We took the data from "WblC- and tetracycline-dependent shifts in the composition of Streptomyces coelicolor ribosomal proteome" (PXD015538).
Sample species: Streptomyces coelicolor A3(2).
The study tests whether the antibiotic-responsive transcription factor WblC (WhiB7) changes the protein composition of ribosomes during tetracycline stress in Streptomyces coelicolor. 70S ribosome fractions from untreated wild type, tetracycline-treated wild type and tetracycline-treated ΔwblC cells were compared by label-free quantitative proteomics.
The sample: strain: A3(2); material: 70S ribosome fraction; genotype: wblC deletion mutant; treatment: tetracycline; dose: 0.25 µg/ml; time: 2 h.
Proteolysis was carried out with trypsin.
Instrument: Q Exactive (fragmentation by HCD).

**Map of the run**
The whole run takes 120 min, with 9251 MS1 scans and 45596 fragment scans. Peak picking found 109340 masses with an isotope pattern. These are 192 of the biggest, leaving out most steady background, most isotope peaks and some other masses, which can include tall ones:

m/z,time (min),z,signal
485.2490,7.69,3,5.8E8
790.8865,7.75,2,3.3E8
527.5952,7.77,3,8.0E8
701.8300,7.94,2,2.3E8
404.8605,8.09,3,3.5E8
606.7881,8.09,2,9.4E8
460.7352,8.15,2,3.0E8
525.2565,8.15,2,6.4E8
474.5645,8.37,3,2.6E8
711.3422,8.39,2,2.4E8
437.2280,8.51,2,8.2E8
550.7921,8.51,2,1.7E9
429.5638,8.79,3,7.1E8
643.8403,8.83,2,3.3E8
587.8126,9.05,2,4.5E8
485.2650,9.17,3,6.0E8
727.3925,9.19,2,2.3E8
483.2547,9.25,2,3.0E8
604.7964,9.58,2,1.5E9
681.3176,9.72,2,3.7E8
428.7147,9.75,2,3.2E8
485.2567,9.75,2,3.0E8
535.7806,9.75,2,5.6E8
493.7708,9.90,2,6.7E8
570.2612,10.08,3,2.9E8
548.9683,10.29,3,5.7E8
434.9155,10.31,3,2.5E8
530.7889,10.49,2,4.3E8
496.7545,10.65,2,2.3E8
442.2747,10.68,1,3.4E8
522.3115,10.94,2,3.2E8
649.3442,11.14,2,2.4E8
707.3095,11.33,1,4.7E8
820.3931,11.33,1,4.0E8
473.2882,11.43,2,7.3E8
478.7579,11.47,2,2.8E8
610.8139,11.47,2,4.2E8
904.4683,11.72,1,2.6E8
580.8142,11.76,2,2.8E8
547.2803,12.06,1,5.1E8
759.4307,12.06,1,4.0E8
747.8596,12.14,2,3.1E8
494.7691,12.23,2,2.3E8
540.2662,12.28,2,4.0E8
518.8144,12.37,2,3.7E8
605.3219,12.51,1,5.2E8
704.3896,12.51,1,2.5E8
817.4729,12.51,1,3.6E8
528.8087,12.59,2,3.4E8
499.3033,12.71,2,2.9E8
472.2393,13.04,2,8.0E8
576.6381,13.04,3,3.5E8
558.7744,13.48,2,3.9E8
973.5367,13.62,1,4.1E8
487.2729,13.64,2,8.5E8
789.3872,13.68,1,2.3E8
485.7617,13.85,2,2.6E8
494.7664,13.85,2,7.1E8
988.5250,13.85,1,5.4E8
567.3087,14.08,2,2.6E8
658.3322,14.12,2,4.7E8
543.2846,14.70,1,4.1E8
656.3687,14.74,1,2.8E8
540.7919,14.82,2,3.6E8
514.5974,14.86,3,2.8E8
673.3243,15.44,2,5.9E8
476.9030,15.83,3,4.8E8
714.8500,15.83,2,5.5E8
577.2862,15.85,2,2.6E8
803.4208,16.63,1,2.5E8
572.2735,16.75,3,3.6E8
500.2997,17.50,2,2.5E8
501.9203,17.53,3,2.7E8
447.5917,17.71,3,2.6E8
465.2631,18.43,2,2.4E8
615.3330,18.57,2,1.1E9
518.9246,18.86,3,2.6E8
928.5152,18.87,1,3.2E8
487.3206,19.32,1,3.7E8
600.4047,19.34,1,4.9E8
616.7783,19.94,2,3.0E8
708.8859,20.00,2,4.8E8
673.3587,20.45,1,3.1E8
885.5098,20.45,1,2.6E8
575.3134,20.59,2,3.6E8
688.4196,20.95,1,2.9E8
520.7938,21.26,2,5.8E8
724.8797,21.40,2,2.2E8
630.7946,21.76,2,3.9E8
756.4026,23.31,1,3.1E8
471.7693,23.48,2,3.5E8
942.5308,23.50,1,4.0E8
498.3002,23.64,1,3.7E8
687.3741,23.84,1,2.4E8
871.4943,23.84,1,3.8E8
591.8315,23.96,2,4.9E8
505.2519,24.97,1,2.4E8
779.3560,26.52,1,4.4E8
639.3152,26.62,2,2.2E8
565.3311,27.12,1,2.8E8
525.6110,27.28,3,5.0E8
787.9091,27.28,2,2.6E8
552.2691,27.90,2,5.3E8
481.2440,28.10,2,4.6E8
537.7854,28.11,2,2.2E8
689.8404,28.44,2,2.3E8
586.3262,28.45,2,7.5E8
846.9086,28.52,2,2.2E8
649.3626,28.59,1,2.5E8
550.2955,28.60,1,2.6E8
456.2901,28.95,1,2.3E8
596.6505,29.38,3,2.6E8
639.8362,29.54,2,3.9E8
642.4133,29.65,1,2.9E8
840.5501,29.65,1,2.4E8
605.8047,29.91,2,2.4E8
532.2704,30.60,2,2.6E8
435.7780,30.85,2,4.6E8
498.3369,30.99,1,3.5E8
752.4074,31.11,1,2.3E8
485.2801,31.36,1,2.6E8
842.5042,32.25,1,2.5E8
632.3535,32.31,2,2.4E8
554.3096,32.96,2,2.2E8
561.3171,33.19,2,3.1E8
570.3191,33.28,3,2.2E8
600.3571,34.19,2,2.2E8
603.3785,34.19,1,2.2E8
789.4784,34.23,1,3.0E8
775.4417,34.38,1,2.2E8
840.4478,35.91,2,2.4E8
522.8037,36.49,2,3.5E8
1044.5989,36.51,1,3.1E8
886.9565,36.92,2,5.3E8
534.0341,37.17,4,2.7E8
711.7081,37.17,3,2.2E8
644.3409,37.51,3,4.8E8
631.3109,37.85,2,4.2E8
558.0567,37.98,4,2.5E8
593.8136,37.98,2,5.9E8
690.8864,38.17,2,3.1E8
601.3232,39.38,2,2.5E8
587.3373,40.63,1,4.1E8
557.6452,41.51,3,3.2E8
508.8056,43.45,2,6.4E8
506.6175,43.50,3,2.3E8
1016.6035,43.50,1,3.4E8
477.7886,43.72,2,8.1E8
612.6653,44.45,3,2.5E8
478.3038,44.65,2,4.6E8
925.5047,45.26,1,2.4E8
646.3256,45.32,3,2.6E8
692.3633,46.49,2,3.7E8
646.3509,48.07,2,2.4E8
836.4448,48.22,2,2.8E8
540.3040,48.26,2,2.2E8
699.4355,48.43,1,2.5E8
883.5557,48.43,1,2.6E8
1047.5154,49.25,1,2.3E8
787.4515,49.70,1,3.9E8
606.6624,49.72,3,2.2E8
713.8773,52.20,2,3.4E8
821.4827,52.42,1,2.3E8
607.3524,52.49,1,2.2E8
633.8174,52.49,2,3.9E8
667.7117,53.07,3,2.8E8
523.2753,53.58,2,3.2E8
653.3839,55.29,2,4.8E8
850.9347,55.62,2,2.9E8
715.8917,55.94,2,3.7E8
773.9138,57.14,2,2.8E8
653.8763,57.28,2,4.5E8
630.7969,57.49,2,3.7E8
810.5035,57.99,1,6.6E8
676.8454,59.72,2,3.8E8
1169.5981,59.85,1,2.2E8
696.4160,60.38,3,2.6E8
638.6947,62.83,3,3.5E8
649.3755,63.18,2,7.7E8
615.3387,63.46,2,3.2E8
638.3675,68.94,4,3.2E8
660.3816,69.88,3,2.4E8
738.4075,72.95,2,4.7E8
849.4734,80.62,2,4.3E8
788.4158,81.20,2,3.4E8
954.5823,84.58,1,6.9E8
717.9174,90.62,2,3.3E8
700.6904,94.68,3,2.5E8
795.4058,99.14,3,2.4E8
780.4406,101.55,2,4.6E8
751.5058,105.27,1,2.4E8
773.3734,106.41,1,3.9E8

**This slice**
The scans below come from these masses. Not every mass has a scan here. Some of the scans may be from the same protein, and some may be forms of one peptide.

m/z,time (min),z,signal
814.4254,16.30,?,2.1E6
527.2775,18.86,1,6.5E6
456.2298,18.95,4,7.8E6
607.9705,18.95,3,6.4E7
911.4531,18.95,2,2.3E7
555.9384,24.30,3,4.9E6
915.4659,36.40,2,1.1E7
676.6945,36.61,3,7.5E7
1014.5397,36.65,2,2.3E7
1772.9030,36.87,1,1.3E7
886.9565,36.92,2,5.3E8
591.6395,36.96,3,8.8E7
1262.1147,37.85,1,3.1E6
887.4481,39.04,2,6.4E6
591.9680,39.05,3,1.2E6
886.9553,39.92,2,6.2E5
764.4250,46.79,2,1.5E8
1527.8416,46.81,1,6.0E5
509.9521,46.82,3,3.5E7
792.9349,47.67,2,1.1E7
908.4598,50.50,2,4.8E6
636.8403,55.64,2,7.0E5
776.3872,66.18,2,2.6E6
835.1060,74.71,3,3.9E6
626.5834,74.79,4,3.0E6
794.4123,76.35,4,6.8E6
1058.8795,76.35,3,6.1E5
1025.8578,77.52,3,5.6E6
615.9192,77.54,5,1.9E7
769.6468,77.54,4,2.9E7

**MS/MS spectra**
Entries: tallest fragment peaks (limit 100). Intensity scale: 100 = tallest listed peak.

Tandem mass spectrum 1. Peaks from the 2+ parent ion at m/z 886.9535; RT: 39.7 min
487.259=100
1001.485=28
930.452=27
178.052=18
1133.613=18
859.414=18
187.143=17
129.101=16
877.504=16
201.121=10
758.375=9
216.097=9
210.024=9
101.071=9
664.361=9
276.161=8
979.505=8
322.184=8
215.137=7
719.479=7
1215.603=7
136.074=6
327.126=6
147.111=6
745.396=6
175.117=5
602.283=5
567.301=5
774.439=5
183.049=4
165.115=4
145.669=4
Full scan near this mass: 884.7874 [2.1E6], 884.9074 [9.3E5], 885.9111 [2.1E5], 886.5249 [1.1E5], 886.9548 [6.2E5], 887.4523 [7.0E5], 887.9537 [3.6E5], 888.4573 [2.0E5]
ID: TLSQQTLAATGVDPNTR
Confidence: near certain
Alternatives: none close
Peak identities: 175.117 is y1 | 276.161 is y2 | 487.259 is y4 | 602.283 is y5 | 758.375 is y7 | 859.414 is y8 | 930.452 is y9 | 1001.485 is y10 | 1215.603 is y12 | 215.137 is b2 | 187.143 is a2 | 201.121 is int LS | 216.097 is int SQ | 327.126 is int DPN | 101.071 is immonium Q

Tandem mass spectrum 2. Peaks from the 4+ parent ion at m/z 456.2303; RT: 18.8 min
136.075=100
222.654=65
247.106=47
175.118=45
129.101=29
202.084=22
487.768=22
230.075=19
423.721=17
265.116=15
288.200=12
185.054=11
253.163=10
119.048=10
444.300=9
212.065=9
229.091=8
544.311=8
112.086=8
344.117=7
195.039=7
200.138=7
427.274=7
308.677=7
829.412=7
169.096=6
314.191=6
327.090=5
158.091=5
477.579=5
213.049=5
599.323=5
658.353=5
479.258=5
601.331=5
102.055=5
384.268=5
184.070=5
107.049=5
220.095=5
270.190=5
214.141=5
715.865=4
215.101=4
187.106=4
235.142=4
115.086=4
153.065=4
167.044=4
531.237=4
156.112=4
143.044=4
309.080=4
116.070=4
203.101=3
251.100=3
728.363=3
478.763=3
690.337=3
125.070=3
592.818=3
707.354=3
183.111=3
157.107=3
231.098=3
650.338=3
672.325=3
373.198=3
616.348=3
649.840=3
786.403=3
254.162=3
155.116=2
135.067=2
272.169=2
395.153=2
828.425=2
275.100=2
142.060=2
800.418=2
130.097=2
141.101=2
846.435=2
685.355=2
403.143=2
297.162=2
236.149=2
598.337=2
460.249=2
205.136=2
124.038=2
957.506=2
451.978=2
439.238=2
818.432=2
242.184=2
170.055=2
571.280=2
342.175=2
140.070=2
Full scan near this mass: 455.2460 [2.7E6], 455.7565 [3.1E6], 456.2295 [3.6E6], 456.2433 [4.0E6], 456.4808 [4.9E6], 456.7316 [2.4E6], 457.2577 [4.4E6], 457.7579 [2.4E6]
ID: EYVDNNIKTEGDLRR
Confidence: near certain
Alternatives: none close
Peak identities: 175.118 is y1 | 444.300 is y3 | 222.654 is y3 2+ | 616.348 is y5 | 308.677 is y5 2+ | 373.198 is y6 2+ | 846.435 is y7 | 423.721 is y7 2+ | 487.768 is y8 2+ | 544.311 is y9 2+ | 601.331 is y10 2+ | 658.353 is y11 2+ | 439.238 is y11 3+ | 715.865 is y12 2+ | 477.579 is y12 3+ | 157.107 is y1-H2O | 158.091 is y1-NH3 | 314.191 is y2-NH3 | 427.274 is y3-NH3 | 214.141 is y3-NH3 2+ | 598.337 is y5-H2O | 599.323 is y5-NH3 | 728.363 is y6-NH3 | 828.425 is y7-H2O | 829.412 is y7-NH3 | 957.506 is y8-NH3 | 478.763 is y8-H2O 2+ | 479.258 is y8-NH3 2+ | 592.818 is y10-NH3 2+ | 649.840 is y11-NH3 2+ | 707.354 is y12-NH3 2+ | 275.100 is b2-H2O | 102.055 is a1 | 265.116 is a2 | 187.106 is int VD-CO | 203.101 is int TE-CO | 215.101 is int VD | 229.091 is int NN | 230.075 is int DN | 231.098 is int TE | 242.184 is int IK | 270.190 is int LR | 342.175 is int NNI | 344.117 is int DNN | 403.143 is int TEGD | 112.086 is immonium R-NH3 | 136.075 is immonium Y | 650.338 is y11-NH3 2+ M+1

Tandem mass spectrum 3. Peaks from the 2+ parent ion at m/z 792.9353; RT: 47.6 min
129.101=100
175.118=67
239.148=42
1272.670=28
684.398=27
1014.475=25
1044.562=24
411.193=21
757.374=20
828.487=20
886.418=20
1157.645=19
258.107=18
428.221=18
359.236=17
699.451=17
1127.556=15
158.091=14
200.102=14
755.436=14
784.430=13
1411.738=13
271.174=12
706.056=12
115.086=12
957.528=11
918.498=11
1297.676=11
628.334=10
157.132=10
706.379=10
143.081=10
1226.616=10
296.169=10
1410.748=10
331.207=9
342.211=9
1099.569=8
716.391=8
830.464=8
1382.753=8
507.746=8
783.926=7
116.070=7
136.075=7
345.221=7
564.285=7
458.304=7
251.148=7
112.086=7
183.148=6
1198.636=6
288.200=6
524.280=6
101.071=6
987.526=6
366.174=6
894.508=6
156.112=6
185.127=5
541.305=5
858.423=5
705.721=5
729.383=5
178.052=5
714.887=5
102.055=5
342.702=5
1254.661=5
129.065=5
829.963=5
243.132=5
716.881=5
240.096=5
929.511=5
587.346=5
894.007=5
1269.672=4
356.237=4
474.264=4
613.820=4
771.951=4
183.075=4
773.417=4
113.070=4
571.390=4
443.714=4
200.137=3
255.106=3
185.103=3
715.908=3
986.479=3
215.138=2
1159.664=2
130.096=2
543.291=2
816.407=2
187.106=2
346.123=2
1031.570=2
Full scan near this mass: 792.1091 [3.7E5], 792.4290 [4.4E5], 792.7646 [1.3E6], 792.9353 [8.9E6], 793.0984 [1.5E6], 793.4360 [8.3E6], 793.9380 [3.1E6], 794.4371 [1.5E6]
ID: (cam)-VRDLSEEQLVAIR
Confidence: very likely
Alternatives: none close
Peak identities: 175.118 is y1 | 288.200 is y2 | 359.236 is y3 | 458.304 is y4 | 571.390 is y5 | 699.451 is y6 | 828.487 is y7 | 957.528 is y8 | 1044.562 is y9 | 1157.645 is y10 | 1272.670 is y11 | 714.887 is y12 2+ | 428.221 is b3 | 541.305 is b4 | 628.334 is b5 | 757.374 is b6 | 886.418 is b7 | 443.714 is b7 2+ | 1014.475 is b8 | 507.746 is b8 2+ | 1127.556 is b9 | 564.285 is b9 2+ | 1226.616 is b10 | 613.820 is b10 2+ | 1297.676 is b11 | 1410.748 is b12 | 158.091 is y1-NH3 | 271.174 is y2-NH3 | 342.211 is y3-NH3 | 1254.661 is y11-H2O | 1411.738 is y12-NH3 | 706.379 is y12-NH3 2+ | 296.169 is b2-NH3 | 411.193 is b3-NH3 | 524.280 is b4-NH3 | 129.101 is a1 | 729.383 is a6 | 858.423 is a7 | 986.479 is a8 | 1099.569 is a9 | 1198.636 is a10 | 1269.672 is a11 | 1382.753 is a12 | 783.926 is prec-H2O 2+ | 784.430 is prec-NH3 2+ | 157.132 is int AI-CO | 185.127 is int AI | 240.096 is int EQ-H2O | 258.107 is int EQ | 346.123 is int SEE | 101.071 is immonium Q | 102.055 is immonium E | 112.086 is immonium R-NH3

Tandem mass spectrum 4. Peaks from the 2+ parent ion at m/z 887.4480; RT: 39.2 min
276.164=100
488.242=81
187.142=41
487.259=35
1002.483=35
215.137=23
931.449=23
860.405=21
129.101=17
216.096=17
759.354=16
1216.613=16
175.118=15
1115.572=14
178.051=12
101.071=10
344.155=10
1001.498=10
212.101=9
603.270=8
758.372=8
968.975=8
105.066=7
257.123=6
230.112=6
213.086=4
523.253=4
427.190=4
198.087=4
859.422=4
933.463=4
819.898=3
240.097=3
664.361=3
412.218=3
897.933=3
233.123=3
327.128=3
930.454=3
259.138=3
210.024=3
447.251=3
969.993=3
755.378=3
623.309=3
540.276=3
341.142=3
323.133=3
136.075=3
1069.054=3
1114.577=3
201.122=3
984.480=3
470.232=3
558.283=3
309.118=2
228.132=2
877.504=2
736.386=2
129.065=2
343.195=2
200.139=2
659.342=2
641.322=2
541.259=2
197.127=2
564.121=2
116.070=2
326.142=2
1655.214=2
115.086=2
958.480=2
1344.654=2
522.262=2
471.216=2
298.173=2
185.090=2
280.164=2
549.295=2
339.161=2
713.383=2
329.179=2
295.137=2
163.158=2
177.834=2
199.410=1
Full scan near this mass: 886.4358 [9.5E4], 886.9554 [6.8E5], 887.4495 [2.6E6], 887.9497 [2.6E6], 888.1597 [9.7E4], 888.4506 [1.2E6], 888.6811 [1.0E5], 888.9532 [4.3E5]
Compared with scan 1, the neutral mass is about 0.99 Da heavier. The peaks in common include that scan's b2, y1 and y2. Moved by the same mass: scan 1's y4 to 488.242, y5 to 603.270, y7 to 759.354, y8 to 860.405, y9 to 931.449.
ID: TLSQQTLAATGVDPN(deam)TR
Confidence: near certain
Alternatives: none close
Peak identities: 175.118 is y1 | 276.164 is y2 | 488.242 is y4 | 603.270 is y5 | 759.354 is y7 | 860.405 is y8 | 931.449 is y9 | 1002.483 is y10 | 1115.572 is y11 | 1216.613 is y12 | 1344.654 is y13 | 215.137 is b2 | 558.283 is b5 | 659.342 is b6 | 259.138 is y2-NH3 | 470.232 is y4-H2O | 471.216 is y4-NH3 | 984.480 is y10-H2O | 197.127 is b2-H2O | 412.218 is b4-H2O | 540.276 is b5-H2O | 541.259 is b5-NH3 | 641.322 is b6-H2O | 755.378 is b7-NH3 | 187.142 is a2 | 185.090 is int DP-CO | 198.087 is int SQ-H2O | 201.122 is int LS | 212.101 is int QT-H2O | 213.086 is int DP | 216.096 is int SQ | 230.112 is int QT | 257.123 is int QQ | 326.142 is int SQQ-H2O | 329.179 is int LSQ | 343.195 is int QTL | 344.155 is int SQQ | 101.071 is immonium Q

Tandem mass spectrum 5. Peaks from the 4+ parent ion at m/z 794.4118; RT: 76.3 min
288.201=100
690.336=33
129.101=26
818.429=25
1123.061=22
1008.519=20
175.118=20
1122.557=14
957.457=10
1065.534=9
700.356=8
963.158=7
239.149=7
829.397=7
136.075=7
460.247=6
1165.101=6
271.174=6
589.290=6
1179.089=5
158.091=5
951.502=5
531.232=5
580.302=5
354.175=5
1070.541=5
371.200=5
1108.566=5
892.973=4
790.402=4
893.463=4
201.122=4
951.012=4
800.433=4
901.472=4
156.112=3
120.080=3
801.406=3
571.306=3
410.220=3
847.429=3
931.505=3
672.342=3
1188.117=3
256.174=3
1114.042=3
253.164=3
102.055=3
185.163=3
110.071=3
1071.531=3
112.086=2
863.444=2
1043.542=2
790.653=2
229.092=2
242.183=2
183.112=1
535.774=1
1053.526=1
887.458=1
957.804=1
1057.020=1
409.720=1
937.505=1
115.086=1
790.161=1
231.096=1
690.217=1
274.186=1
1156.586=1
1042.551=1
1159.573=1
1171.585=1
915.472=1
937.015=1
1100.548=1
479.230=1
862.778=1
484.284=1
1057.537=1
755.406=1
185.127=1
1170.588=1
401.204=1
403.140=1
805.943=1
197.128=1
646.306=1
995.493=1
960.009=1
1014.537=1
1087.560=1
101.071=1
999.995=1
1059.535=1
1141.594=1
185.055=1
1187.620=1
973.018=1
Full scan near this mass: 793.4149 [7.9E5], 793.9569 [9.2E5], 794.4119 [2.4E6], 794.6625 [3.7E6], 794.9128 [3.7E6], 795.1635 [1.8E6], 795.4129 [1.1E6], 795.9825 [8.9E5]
ID: VRDLSEEQLVAIREYVDNNIKTEGDLR
Confidence: near certain
Alternatives: none close
Peak identities: 175.118 is y1 | 288.201 is y2 | 460.247 is y4 | 589.290 is y5 | 690.336 is y6 | 818.429 is y7 | 409.720 is y7 2+ | 931.505 is y8 | 580.302 is y10 2+ | 256.174 is b2 | 371.200 is b3 | 484.284 is b4 | 700.356 is b6 | 829.397 is b7 | 957.457 is b8 | 479.230 is b8 2+ | 1070.541 is b9 | 535.774 is b9 2+ | 901.472 is b15 2+ | 1008.519 is b17 2+ | 1065.534 is b18 2+ | 1122.557 is b19 2+ | 1179.089 is b20 2+ | 862.778 is b22 3+ | 158.091 is y1-NH3 | 271.174 is y2-NH3 | 801.406 is y7-NH3 | 401.204 is y7-NH3 2+ | 1141.594 is y10-H2O | 1165.101 is y20-NH3 2+ | 239.149 is b2-NH3 | 120.080 is b2-NH3 2+ | 354.175 is b3-NH3 | 999.995 is b17-NH3 2+ | 1057.020 is b18-NH3 2+ | 1114.042 is b19-NH3 2+ | 1170.588 is b20-NH3 2+ | 183.112 is int LS-H2O | 185.127 is int AI | 201.122 is int LS | 229.092 is int NN | 231.096 is int TE | 242.183 is int IK | 403.140 is int TEGD | 101.071 is immonium Q | 102.055 is immonium E | 112.086 is immonium R-NH3 | 136.075 is immonium Y | 1123.061 is b19 2+ M+1

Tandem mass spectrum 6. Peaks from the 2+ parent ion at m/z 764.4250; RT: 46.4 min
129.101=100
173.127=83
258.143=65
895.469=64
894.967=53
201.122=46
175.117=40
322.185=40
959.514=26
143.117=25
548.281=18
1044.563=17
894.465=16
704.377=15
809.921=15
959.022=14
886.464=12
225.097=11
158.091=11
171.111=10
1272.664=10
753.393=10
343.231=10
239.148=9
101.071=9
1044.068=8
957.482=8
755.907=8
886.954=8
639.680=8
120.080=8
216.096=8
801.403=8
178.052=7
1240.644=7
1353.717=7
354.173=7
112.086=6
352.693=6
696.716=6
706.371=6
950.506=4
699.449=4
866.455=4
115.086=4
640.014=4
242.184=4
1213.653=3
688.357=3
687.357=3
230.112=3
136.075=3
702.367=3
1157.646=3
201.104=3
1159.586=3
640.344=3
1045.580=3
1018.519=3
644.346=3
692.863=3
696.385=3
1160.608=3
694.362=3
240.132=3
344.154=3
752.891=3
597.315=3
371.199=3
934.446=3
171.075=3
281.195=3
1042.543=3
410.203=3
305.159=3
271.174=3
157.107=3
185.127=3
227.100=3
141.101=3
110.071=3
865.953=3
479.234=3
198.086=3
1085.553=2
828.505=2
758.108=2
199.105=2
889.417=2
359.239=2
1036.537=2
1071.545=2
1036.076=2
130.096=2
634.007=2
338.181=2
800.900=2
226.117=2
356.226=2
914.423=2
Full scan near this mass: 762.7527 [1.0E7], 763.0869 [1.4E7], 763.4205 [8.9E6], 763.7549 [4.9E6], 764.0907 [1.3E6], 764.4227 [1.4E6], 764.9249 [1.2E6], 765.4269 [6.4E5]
Compared with scan 3, the neutral mass is about 57.02 Da lighter. The peaks in common include scan 3's y1, y3, y6, y7, y9, y10 and y11. Moved by the same mass, divided by the ion's charge: scan 3's b3 to 371.199, b8 2+ to 479.234, b11 to 1240.644, b12 to 1353.717.
ID: VRDLSEEQLVAIR
Confidence: very likely
Alternatives: none close
Peak identities: 175.117 is y1 | 359.239 is y3 | 699.449 is y6 | 828.505 is y7 | 1044.563 is y9 | 1157.646 is y10 | 1272.664 is y11 | 371.199 is b3 | 479.234 is b8 2+ | 1240.644 is b11 | 1353.717 is b12 | 157.107 is y1-H2O | 158.091 is y1-NH3 | 271.174 is y2-NH3 | 706.371 is y12-NH3 2+ | 239.148 is b2-NH3 | 354.173 is b3-NH3 | 755.907 is prec-NH3 2+ | 101.071 is immonium Q | 112.086 is immonium R-NH3

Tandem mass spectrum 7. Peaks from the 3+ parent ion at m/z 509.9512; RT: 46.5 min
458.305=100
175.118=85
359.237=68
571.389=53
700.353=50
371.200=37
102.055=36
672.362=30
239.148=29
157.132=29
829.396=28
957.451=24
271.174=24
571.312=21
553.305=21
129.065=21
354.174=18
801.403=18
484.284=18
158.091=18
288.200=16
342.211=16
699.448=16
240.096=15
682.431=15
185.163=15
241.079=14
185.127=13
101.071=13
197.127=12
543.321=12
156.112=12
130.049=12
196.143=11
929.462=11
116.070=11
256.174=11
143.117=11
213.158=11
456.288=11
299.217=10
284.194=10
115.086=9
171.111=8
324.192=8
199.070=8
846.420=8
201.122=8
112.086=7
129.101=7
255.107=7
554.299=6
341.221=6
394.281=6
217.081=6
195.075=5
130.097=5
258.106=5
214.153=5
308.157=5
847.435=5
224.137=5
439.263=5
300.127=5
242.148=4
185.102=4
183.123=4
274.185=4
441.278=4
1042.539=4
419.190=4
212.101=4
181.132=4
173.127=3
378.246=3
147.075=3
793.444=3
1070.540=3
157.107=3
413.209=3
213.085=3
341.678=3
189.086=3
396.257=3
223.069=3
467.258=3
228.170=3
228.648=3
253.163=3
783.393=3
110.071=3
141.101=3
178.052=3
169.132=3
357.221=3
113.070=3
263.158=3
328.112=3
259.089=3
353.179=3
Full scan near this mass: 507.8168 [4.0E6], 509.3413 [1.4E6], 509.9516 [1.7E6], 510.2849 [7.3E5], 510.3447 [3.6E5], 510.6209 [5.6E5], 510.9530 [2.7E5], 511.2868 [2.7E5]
The same neutral mass as scan 6, at another charge and at about the same time. Recurring here: that scan's b3, y1, y3 and y6.
ID: VRDLSEEQLVAIR
Confidence: near certain
Alternatives: none close
Peak identities: 175.118 is y1 | 288.200 is y2 | 359.237 is y3 | 458.305 is y4 | 571.389 is y5 | 699.448 is y6 | 256.174 is b2 | 371.200 is b3 | 484.284 is b4 | 571.312 is b5 | 700.353 is b6 | 829.396 is b7 | 957.451 is b8 | 1070.540 is b9 | 157.107 is y1-H2O | 158.091 is y1-NH3 | 271.174 is y2-NH3 | 342.211 is y3-NH3 | 441.278 is y4-NH3 | 239.148 is b2-NH3 | 354.174 is b3-NH3 | 467.258 is b4-NH3 | 553.305 is b5-H2O | 341.678 is b6-H2O 2+ | 456.288 is a4 | 543.321 is a5 | 672.362 is a6 | 801.403 is a7 | 929.462 is a8 | 1042.539 is a9 | 143.117 is int VA-CO | 157.132 is int AI-CO | 171.111 is int VA | 173.127 is int LS-CO | 185.127 is int AI | 185.163 is int LV-CO | 189.086 is int SE-CO | 199.070 is int SE-H2O | 201.122 is int LS | 213.158 is int LV | 214.153 is int QL-CO | 217.081 is int SE | 240.096 is int EQ-H2O | 241.079 is int EE-H2O | 242.148 is int QL | 258.106 is int EQ | 259.089 is int EE | 284.194 is int LVA | 101.071 is immonium Q | 102.055 is immonium E | 112.086 is immonium R-NH3

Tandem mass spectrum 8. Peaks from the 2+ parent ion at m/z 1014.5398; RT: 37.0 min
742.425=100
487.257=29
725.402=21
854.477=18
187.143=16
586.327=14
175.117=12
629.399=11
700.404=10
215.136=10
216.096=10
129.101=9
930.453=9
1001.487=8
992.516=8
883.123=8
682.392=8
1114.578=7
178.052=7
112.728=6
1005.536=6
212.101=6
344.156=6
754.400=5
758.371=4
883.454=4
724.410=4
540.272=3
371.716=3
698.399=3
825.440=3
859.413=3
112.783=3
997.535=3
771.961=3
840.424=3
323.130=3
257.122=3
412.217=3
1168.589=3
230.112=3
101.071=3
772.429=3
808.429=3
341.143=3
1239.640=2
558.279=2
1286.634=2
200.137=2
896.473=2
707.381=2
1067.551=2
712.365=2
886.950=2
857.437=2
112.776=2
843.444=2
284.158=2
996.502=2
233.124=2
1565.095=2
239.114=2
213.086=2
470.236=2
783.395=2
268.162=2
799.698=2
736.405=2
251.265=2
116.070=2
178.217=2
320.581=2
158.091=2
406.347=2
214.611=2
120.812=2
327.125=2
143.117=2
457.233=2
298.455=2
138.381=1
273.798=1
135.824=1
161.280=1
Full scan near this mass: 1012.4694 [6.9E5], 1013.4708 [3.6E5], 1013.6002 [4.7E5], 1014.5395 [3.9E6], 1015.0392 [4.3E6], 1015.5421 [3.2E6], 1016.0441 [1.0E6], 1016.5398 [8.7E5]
Relative to scan 1, this peptide measures about 255.17 Da heavier. Recurring here: scan 1's b2 and y1. Shifted by that mass: that scan's y4 to 742.425 (y6 here), y5 to 857.437 (y7 here), y8 to 1114.578 (y10 here).
ID: TLSQQTLAATGVDPNTRVR
Confidence: very likely
Alternatives: none close
Peak identities: 175.117 is y1 | 742.425 is y6 | 857.437 is y7 | 1114.578 is y10 | 215.136 is b2 | 558.279 is b5 | 843.444 is b8 | 1286.634 is b13 | 158.091 is y1-NH3 | 724.410 is y6-H2O | 725.402 is y6-NH3 | 840.424 is y7-NH3 | 996.502 is y9-NH3 | 1168.589 is y11-NH3 | 1239.640 is y12-NH3 | 284.158 is b3-H2O | 412.217 is b4-H2O | 540.272 is b5-H2O | 754.400 is b7-H2O | 825.440 is b8-H2O | 896.473 is b9-H2O | 997.535 is b10-H2O | 187.143 is a2 | 1005.536 is prec-H2O 2+ | 212.101 is int PN | 213.086 is int DP | 216.096 is int SQ | 230.112 is int QT | 257.122 is int QQ | 327.125 is int DPN | 457.233 is int LSQQ | 101.071 is immonium Q

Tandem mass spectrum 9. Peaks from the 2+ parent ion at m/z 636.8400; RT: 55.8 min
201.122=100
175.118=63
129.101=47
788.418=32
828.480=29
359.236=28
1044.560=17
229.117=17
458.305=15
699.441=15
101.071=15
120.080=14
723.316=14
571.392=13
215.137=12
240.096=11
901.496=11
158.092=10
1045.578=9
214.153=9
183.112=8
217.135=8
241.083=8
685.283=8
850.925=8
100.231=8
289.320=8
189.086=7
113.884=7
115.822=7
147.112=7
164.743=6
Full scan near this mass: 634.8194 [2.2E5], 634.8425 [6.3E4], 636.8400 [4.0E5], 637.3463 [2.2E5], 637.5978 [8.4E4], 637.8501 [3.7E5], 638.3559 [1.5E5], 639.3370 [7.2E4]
Against scan 7, the neutral mass is about 255.17 Da lighter. Shared peaks include scan 7's y1, y3, y4, y5 and y6. Moved by the same mass: scan 7's b4 to 229.117 (b2 here).
ID: DLSEEQLVAIR
Confidence: near certain
Alternatives: none close
Peak identities: 175.118 is y1 | 359.236 is y3 | 458.305 is y4 | 571.392 is y5 | 699.441 is y6 | 828.480 is y7 | 1044.560 is y9 | 229.117 is b2 | 158.092 is y1-NH3 | 201.122 is a2 | 101.071 is immonium Q

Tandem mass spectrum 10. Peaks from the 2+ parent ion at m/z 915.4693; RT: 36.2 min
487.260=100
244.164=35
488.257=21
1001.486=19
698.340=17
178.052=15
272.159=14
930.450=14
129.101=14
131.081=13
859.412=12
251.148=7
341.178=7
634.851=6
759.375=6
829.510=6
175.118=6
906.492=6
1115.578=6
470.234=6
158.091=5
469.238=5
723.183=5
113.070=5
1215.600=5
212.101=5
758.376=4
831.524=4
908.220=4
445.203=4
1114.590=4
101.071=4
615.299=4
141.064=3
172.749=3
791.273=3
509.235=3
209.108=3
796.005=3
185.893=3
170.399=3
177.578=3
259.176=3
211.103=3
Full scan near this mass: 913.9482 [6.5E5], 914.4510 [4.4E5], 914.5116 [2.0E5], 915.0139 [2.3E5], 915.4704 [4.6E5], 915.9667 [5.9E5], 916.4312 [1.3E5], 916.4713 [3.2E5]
Relative to scan 1, the neutral mass is about 57.03 Da heavier. The peaks in common include scan 1's y1, y7, y8, y9 and y10.
ID: (cam)-TLSQQTLAATGVDPNTR
Confidence: likely
Alternatives: none close
Peak identities: 175.118 is y1 | 758.376 is y7 | 859.412 is y8 | 930.450 is y9 | 1001.486 is y10 | 1114.590 is y11 | 272.159 is b2 | 487.260 is b4 | 615.299 is b5 | 158.091 is y1-NH3 | 470.234 is y4-NH3 | 341.178 is b3-H2O | 469.238 is b4-H2O | 698.340 is b6-H2O | 131.081 is a1 | 244.164 is a2 | 212.101 is int PN | 445.203 is int SQQT | 101.071 is immonium Q

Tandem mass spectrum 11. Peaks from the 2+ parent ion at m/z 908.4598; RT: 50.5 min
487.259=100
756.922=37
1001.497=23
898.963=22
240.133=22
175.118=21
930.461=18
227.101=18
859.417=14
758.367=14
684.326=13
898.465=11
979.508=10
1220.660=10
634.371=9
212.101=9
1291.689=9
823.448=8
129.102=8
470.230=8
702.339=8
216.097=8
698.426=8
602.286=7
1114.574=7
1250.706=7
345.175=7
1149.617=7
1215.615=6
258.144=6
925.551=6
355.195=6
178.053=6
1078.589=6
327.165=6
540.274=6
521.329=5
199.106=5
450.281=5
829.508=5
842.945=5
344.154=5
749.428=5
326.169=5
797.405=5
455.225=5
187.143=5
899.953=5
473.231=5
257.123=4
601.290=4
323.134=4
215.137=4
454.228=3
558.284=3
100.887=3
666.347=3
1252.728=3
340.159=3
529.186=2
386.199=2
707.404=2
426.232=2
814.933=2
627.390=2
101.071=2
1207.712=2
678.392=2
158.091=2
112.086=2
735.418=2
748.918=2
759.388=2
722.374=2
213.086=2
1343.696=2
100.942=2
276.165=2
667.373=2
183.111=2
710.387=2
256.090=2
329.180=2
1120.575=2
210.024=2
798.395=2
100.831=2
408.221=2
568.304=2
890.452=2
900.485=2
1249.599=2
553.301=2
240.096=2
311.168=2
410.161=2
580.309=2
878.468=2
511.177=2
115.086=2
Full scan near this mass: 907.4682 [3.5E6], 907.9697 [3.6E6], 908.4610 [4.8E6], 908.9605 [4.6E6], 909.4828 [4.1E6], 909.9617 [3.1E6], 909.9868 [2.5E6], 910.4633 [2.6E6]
Against scan 1, this peptide measures about 43.01 Da heavier. The peaks in common include that scan's y2, y4, y5, y7, y8, y9, y10 and y12. Moved by the same mass: scan 1's b2 to 258.144.
ID: (carb)-TLSQQTLAATGVDPNTR
Confidence: very likely
Alternatives: none close
Peak identities: 175.118 is y1 | 276.165 is y2 | 487.259 is y4 | 602.286 is y5 | 758.367 is y7 | 859.417 is y8 | 930.461 is y9 | 1001.497 is y10 | 1114.574 is y11 | 1215.615 is y12 | 1343.696 is y13 | 258.144 is b2 | 345.175 is b3 | 473.231 is b4 | 601.290 is b5 | 702.339 is b6 | 158.091 is y1-NH3 | 470.230 is y4-NH3 | 240.133 is b2-H2O | 327.165 is b3-H2O | 455.225 is b4-H2O | 684.326 is b6-H2O | 797.405 is b7-H2O | 798.395 is b7-NH3 | 899.953 is prec-NH3 2+ | 187.143 is int TL-CO | 212.101 is int PN | 213.086 is int DP | 215.137 is int TL | 216.097 is int SQ | 257.123 is int QQ | 311.168 is int LSQ-H2O | 329.180 is int LSQ | 344.154 is int SQQ | 101.071 is immonium Q | 112.086 is immonium R-NH3

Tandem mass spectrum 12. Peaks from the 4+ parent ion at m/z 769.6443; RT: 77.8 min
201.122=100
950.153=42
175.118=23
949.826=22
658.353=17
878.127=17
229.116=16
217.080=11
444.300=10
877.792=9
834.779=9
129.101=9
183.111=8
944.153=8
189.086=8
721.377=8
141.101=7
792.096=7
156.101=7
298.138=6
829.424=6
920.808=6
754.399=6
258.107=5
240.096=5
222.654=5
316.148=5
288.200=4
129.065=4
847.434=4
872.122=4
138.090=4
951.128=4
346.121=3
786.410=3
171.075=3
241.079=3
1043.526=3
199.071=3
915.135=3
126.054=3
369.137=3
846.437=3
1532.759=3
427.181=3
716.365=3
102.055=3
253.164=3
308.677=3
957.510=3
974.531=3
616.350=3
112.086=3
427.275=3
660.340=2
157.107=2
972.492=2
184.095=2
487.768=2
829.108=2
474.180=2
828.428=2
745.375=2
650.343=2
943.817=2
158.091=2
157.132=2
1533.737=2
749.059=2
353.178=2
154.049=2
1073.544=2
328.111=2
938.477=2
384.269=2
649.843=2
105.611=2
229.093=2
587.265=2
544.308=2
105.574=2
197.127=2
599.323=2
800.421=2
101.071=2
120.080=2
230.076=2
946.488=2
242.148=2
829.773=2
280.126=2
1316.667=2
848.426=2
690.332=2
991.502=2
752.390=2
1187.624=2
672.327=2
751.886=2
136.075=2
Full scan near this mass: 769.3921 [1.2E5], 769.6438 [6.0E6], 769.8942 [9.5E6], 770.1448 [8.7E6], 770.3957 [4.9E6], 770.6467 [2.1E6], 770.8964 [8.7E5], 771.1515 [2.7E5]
Against scan 2, this peptide measures about 1253.66 Da heavier. Recurring here: scan 2's y3, y3 2+, y5, y5 2+, y7, y8 2+, y9 2+ and y11 2+.
ID: DLSEEQLVAIREYVDNNIKTEGDLRR
Confidence: near certain
Alternatives: none close
Peak identities: 175.118 is y1 | 444.300 is y3 | 222.654 is y3 2+ | 616.350 is y5 | 308.677 is y5 2+ | 846.437 is y7 | 974.531 is y8 | 487.768 is y8 2+ | 544.308 is y9 2+ | 658.353 is y11 2+ | 721.377 is y18 3+ | 754.399 is y19 3+ | 792.096 is y20 3+ | 834.779 is y21 3+ | 877.792 is y22 3+ | 920.808 is y23 3+ | 949.826 is y24 3+ | 229.116 is b2 | 316.148 is b3 | 157.107 is y1-H2O | 158.091 is y1-NH3 | 427.275 is y3-NH3 | 599.323 is y5-NH3 | 828.428 is y7-H2O | 957.510 is y8-NH3 | 649.843 is y11-NH3 2+ | 298.138 is b3-H2O | 427.181 is b4-H2O | 201.122 is a2 | 189.086 is int SE-CO | 199.071 is int SE-H2O | 217.080 is int SE | 229.093 is int NN | 230.076 is int DN | 240.096 is int EQ-H2O | 242.148 is int QL | 258.107 is int EQ | 328.111 is int SEE-H2O | 346.121 is int SEE | 474.180 is int SEEQ | 101.071 is immonium Q | 102.055 is immonium E | 112.086 is immonium R-NH3 | 136.075 is immonium Y | 650.343 is y11-NH3 2+ M+1 | 878.127 is y22 3+ M+1 | 950.153 is y24 3+ M+1

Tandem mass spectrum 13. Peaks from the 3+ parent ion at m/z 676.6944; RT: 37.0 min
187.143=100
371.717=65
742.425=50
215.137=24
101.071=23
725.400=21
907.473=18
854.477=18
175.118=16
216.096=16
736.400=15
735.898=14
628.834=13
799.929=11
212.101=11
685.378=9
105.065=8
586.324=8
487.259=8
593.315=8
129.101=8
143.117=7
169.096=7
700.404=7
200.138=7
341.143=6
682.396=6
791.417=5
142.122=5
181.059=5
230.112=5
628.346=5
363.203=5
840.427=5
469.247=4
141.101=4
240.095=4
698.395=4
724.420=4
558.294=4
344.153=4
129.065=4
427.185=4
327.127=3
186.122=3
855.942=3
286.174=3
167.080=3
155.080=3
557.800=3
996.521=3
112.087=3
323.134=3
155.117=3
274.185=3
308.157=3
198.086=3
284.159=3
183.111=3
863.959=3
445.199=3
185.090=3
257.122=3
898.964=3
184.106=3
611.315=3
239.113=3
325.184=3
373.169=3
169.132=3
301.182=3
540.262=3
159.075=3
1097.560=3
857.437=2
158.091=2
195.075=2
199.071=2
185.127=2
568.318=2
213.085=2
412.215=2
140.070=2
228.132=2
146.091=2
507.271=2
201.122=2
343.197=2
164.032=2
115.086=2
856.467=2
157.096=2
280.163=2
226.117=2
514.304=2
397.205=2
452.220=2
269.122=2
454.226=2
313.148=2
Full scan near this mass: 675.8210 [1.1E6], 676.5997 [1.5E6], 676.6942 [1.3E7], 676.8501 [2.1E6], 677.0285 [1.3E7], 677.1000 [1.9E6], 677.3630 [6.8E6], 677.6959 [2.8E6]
The same neutral mass as scan 8, at another charge and at about the same time. The peaks in common include that scan's b2, y1 and y6.
ID: TLSQQTLAATGVDPNTRVR
Confidence: near certain
Alternatives: none close
Peak identities: 175.118 is y1 | 274.185 is y2 | 742.425 is y6 | 371.717 is y6 2+ | 507.271 is y9 2+ | 557.800 is y10 2+ | 593.315 is y11 2+ | 628.834 is y12 2+ | 685.378 is y13 2+ | 735.898 is y14 2+ | 799.929 is y15 2+ | 863.959 is y16 2+ | 907.473 is y17 2+ | 215.137 is b2 | 158.091 is y1-NH3 | 514.304 is y4-NH3 | 628.346 is y5-NH3 | 724.420 is y6-H2O | 725.400 is y6-NH3 | 363.203 is y6-NH3 2+ | 840.427 is y7-NH3 | 996.521 is y9-NH3 | 1097.560 is y10-NH3 | 791.417 is y15-NH3 2+ | 898.964 is y17-NH3 2+ | 284.159 is b3-H2O | 412.215 is b4-H2O | 187.143 is a2 | 129.101 is int GV-CO | 157.096 is int GV | 159.075 is int TG | 183.111 is int LS-H2O | 184.106 is int PN-CO | 185.090 is int DP-CO | 185.127 is int LA | 198.086 is int SQ-H2O | 201.122 is int LS | 212.101 is int PN | 213.085 is int DP | 216.096 is int SQ | 230.112 is int QT | 257.122 is int QQ | 286.174 is int TLA | 313.148 is int PNT | 325.184 is int QTL-H2O | 327.127 is int DPN | 343.197 is int QTL | 344.153 is int SQQ | 373.169 is int TGVD | 445.199 is int SQQT | 469.247 is int PNTR | 568.318 is int PNTRV | 101.071 is immonium Q | 112.087 is immonium R-NH3 | 736.400 is y14 2+ M+1

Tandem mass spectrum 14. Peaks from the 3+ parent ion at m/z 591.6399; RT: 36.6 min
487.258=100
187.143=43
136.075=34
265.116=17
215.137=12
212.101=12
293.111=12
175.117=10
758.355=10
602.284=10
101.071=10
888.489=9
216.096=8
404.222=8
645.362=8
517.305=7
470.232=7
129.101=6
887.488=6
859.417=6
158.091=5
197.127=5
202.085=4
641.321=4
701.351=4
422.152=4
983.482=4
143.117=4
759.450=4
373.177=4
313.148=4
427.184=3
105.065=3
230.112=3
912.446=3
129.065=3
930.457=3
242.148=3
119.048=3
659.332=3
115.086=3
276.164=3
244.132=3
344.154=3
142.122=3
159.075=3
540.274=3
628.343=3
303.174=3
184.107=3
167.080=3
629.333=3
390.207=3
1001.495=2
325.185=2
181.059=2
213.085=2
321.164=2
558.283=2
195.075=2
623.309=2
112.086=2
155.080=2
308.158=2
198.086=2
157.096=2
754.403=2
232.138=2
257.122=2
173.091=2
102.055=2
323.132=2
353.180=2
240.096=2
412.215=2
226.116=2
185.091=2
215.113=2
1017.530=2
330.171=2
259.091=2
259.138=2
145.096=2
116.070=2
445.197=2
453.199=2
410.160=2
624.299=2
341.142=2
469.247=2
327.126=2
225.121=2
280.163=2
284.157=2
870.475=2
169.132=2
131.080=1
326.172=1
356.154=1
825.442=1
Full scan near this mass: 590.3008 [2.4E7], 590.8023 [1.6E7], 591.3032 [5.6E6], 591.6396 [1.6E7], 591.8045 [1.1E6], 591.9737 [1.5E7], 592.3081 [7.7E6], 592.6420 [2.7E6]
The same neutral mass as scan 1, in a different charge state, but 3 min earlier. Shared peaks include that scan's b2, y1, y2, y4, y5, y8, y9 and y10.
ID: TLSQQTLAATGVDPNTR
Confidence: near certain
Alternatives: none close
Peak identities: 175.117 is y1 | 276.164 is y2 | 390.207 is y3 | 487.258 is y4 | 244.132 is y4 2+ | 602.284 is y5 | 701.351 is y6 | 859.417 is y8 | 930.457 is y9 | 1001.495 is y10 | 215.137 is b2 | 558.283 is b5 | 659.332 is b6 | 158.091 is y1-NH3 | 259.138 is y2-NH3 | 373.177 is y3-NH3 | 469.247 is y4-H2O | 470.232 is y4-NH3 | 912.446 is y9-H2O | 983.482 is y10-H2O | 197.127 is b2-H2O | 284.157 is b3-H2O | 412.215 is b4-H2O | 540.274 is b5-H2O | 641.321 is b6-H2O | 754.403 is b7-H2O | 825.442 is b8-H2O | 187.143 is a2 | 129.101 is int GV-CO | 131.080 is int TG-CO | 145.096 is int AT-CO | 155.080 is int AT-H2O | 157.096 is int GV | 159.075 is int TG | 173.091 is int AT | 184.107 is int PN-CO | 185.091 is int DP-CO | 198.086 is int SQ-H2O | 212.101 is int PN | 213.085 is int DP | 216.096 is int SQ | 230.112 is int QT | 257.122 is int QQ | 313.148 is int PNT | 327.126 is int DPN | 344.154 is int SQQ | 445.197 is int SQQT | 101.071 is immonium Q | 112.086 is immonium R-NH3
Likely interfering peptide: YEELQITAGR, charge 2, m/z 590.30; its peaks: 232.138 is y2 | 293.111 is b2 | 303.174 is y3 | 404.222 is y4 | 422.152 is b3 | 517.305 is y5 | 645.362 is y6 | 887.488 is y8

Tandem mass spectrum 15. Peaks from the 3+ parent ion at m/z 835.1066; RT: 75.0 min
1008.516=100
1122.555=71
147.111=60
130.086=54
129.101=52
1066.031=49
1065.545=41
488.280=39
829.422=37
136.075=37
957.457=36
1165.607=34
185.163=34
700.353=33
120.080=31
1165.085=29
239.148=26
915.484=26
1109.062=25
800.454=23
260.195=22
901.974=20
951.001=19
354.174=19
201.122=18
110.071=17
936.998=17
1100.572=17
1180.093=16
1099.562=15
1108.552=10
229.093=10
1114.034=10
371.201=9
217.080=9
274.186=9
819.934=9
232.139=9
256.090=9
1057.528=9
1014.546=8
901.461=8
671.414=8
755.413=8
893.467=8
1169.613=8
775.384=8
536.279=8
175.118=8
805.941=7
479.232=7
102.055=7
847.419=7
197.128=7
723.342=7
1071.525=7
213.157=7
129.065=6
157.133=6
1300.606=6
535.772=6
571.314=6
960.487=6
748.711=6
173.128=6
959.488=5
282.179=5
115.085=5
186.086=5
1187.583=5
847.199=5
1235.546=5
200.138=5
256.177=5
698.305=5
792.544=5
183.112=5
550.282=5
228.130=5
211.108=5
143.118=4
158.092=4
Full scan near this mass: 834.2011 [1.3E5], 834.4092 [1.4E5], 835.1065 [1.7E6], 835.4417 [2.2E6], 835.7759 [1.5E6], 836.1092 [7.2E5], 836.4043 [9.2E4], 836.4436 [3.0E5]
Relative to scan 5, the neutral mass is about 671.32 Da lighter. The peaks in common include that scan's b6, b8, b8 2+, b9 2+, b15 2+, b17 2+, b18 2+ and b19 2+. Shifted by that mass: scan 5's y7 to 147.111 (y1 here).
ID: VRDLSEEQLVAIREYVDNNIK
Confidence: near certain
Alternatives: none close
Peak identities: 147.111 is y1 | 260.195 is y2 | 488.280 is y4 | 256.177 is b2 | 371.201 is b3 | 571.314 is b5 | 700.353 is b6 | 957.457 is b8 | 479.232 is b8 2+ | 535.772 is b9 2+ | 1169.613 is b10 | 755.413 is b13 2+ | 819.934 is b14 2+ | 901.461 is b15 2+ | 951.001 is b16 2+ | 1008.516 is b17 2+ | 1065.545 is b18 2+ | 1122.555 is b19 2+ | 129.101 is y1-H2O | 130.086 is y1-NH3 | 847.419 is y7-H2O | 893.467 is y15-H2O 2+ | 239.148 is b2-NH3 | 120.080 is b2-NH3 2+ | 354.174 is b3-NH3 | 1114.034 is b19-NH3 2+ | 829.422 is prec-NH3 3+ | 173.128 is int LS-CO | 183.112 is int LS-H2O | 185.163 is int LV-CO | 200.138 is int NI-CO | 201.122 is int LS | 213.157 is int LV | 217.080 is int SE | 228.130 is int NI | 229.093 is int NN | 102.055 is immonium E | 136.075 is immonium Y | 536.279 is b9 2+ M+1

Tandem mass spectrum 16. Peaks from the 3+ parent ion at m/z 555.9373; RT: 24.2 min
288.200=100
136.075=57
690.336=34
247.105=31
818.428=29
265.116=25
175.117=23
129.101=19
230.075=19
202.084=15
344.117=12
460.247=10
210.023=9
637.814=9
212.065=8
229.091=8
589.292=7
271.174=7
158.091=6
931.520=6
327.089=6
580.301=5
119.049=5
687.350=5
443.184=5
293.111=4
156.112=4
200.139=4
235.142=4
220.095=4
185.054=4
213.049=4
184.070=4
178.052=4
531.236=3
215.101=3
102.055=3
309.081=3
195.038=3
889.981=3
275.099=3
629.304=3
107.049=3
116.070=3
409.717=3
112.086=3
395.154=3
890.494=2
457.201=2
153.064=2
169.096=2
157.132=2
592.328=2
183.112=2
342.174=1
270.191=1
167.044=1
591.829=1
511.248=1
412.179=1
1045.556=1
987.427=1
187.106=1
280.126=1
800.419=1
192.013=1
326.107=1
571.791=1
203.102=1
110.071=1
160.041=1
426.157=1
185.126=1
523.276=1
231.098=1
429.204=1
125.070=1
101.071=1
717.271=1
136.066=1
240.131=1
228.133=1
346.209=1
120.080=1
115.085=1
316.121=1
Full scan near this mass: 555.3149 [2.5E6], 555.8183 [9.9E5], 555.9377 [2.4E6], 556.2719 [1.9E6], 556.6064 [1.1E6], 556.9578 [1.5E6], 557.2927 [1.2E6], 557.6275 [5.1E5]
Relative to scan 2, the neutral mass is about 156.10 Da lighter. The peaks in common include scan 2's y1. Shifted by that mass, divided by the ion's charge: that scan's y3 to 288.200 (y2 here), y5 to 460.247 (y4 here), y7 to 690.336 (y6 here), y8 2+ to 409.717 (y7 2+ here), y10 2+ to 523.276 (y9 2+ here).
ID: EYVDNNIKTEGDLR
Confidence: near certain
Alternatives: none close
Peak identities: 175.117 is y1 | 288.200 is y2 | 460.247 is y4 | 589.292 is y5 | 690.336 is y6 | 818.428 is y7 | 409.717 is y7 2+ | 931.520 is y8 | 1045.556 is y9 | 523.276 is y9 2+ | 580.301 is y10 2+ | 637.814 is y11 2+ | 687.350 is y12 2+ | 293.111 is b2 | 158.091 is y1-NH3 | 270.191 is y2-H2O | 271.174 is y2-NH3 | 800.419 is y7-H2O | 571.791 is y10-NH3 2+ | 629.304 is y11-NH3 2+ | 275.099 is b2-H2O | 717.271 is b6-H2O | 102.055 is a1 | 265.116 is a2 | 187.106 is int VD-CO | 200.139 is int NI-CO | 203.102 is int TE-CO | 215.101 is int VD | 228.133 is int NI | 229.091 is int NN | 230.075 is int DN | 231.098 is int TE | 342.174 is int NNI | 344.117 is int DNN | 443.184 is int VDNN | 457.201 is int DNNI | 112.086 is immonium R-NH3 | 136.075 is immonium Y

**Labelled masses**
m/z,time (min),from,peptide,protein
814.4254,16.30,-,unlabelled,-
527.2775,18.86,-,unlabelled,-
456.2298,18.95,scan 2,EYVDNNIKTEGDLRR,rpsM
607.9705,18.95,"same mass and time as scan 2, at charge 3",EYVDNNIKTEGDLRR,rpsM
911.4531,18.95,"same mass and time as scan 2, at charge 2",EYVDNNIKTEGDLRR,rpsM
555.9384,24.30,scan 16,EYVDNNIKTEGDLR,rpsM
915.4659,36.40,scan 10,(cam)-TLSQQTLAATGVDPNTR (uncertain),"rpsM, if the peptide is right"
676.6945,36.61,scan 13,TLSQQTLAATGVDPNTRVR,rpsM
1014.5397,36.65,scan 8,TLSQQTLAATGVDPNTRVR,rpsM
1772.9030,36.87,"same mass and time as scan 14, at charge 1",TLSQQTLAATGVDPNTR,rpsM
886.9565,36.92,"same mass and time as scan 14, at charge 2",TLSQQTLAATGVDPNTR,rpsM
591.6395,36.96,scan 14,TLSQQTLAATGVDPNTR,rpsM
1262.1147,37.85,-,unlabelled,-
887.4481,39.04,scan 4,TLSQQTLAATGVDPN(deam)TR,rpsM
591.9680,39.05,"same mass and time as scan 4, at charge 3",TLSQQTLAATGVDPN(deam)TR,rpsM
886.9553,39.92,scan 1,TLSQQTLAATGVDPNTR,rpsM
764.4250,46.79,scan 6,VRDLSEEQLVAIR,rpsM
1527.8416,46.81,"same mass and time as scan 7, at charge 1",VRDLSEEQLVAIR,rpsM
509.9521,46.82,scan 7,VRDLSEEQLVAIR,rpsM
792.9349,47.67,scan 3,(cam)-VRDLSEEQLVAIR,rpsM
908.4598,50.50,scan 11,(carb)-TLSQQTLAATGVDPNTR,rpsM
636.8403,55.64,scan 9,DLSEEQLVAIR,rpsM
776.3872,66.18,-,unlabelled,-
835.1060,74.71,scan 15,VRDLSEEQLVAIREYVDNNIK,rpsM
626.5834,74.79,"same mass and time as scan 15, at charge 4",VRDLSEEQLVAIREYVDNNIK,rpsM
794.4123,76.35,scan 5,VRDLSEEQLVAIREYVDNNIKTEGDLR,rpsM
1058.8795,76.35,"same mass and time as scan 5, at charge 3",VRDLSEEQLVAIREYVDNNIKTEGDLR,rpsM
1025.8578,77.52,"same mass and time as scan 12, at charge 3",DLSEEQLVAIREYVDNNIKTEGDLRR,rpsM
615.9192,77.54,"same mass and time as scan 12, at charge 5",DLSEEQLVAIREYVDNNIKTEGDLRR,rpsM
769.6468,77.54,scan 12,DLSEEQLVAIREYVDNNIKTEGDLRR,rpsM

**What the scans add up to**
- Scans 1, 2, 3, 4, 5, 6, 7, 8, 9, 11, 12, 13, 14, 15 and 16: 9 peptides of Small ribosomal subunit protein uS13 (rpsM, O86773). These scans cover residues 28-72 of its 126 residues. Scan 10 may belong here too.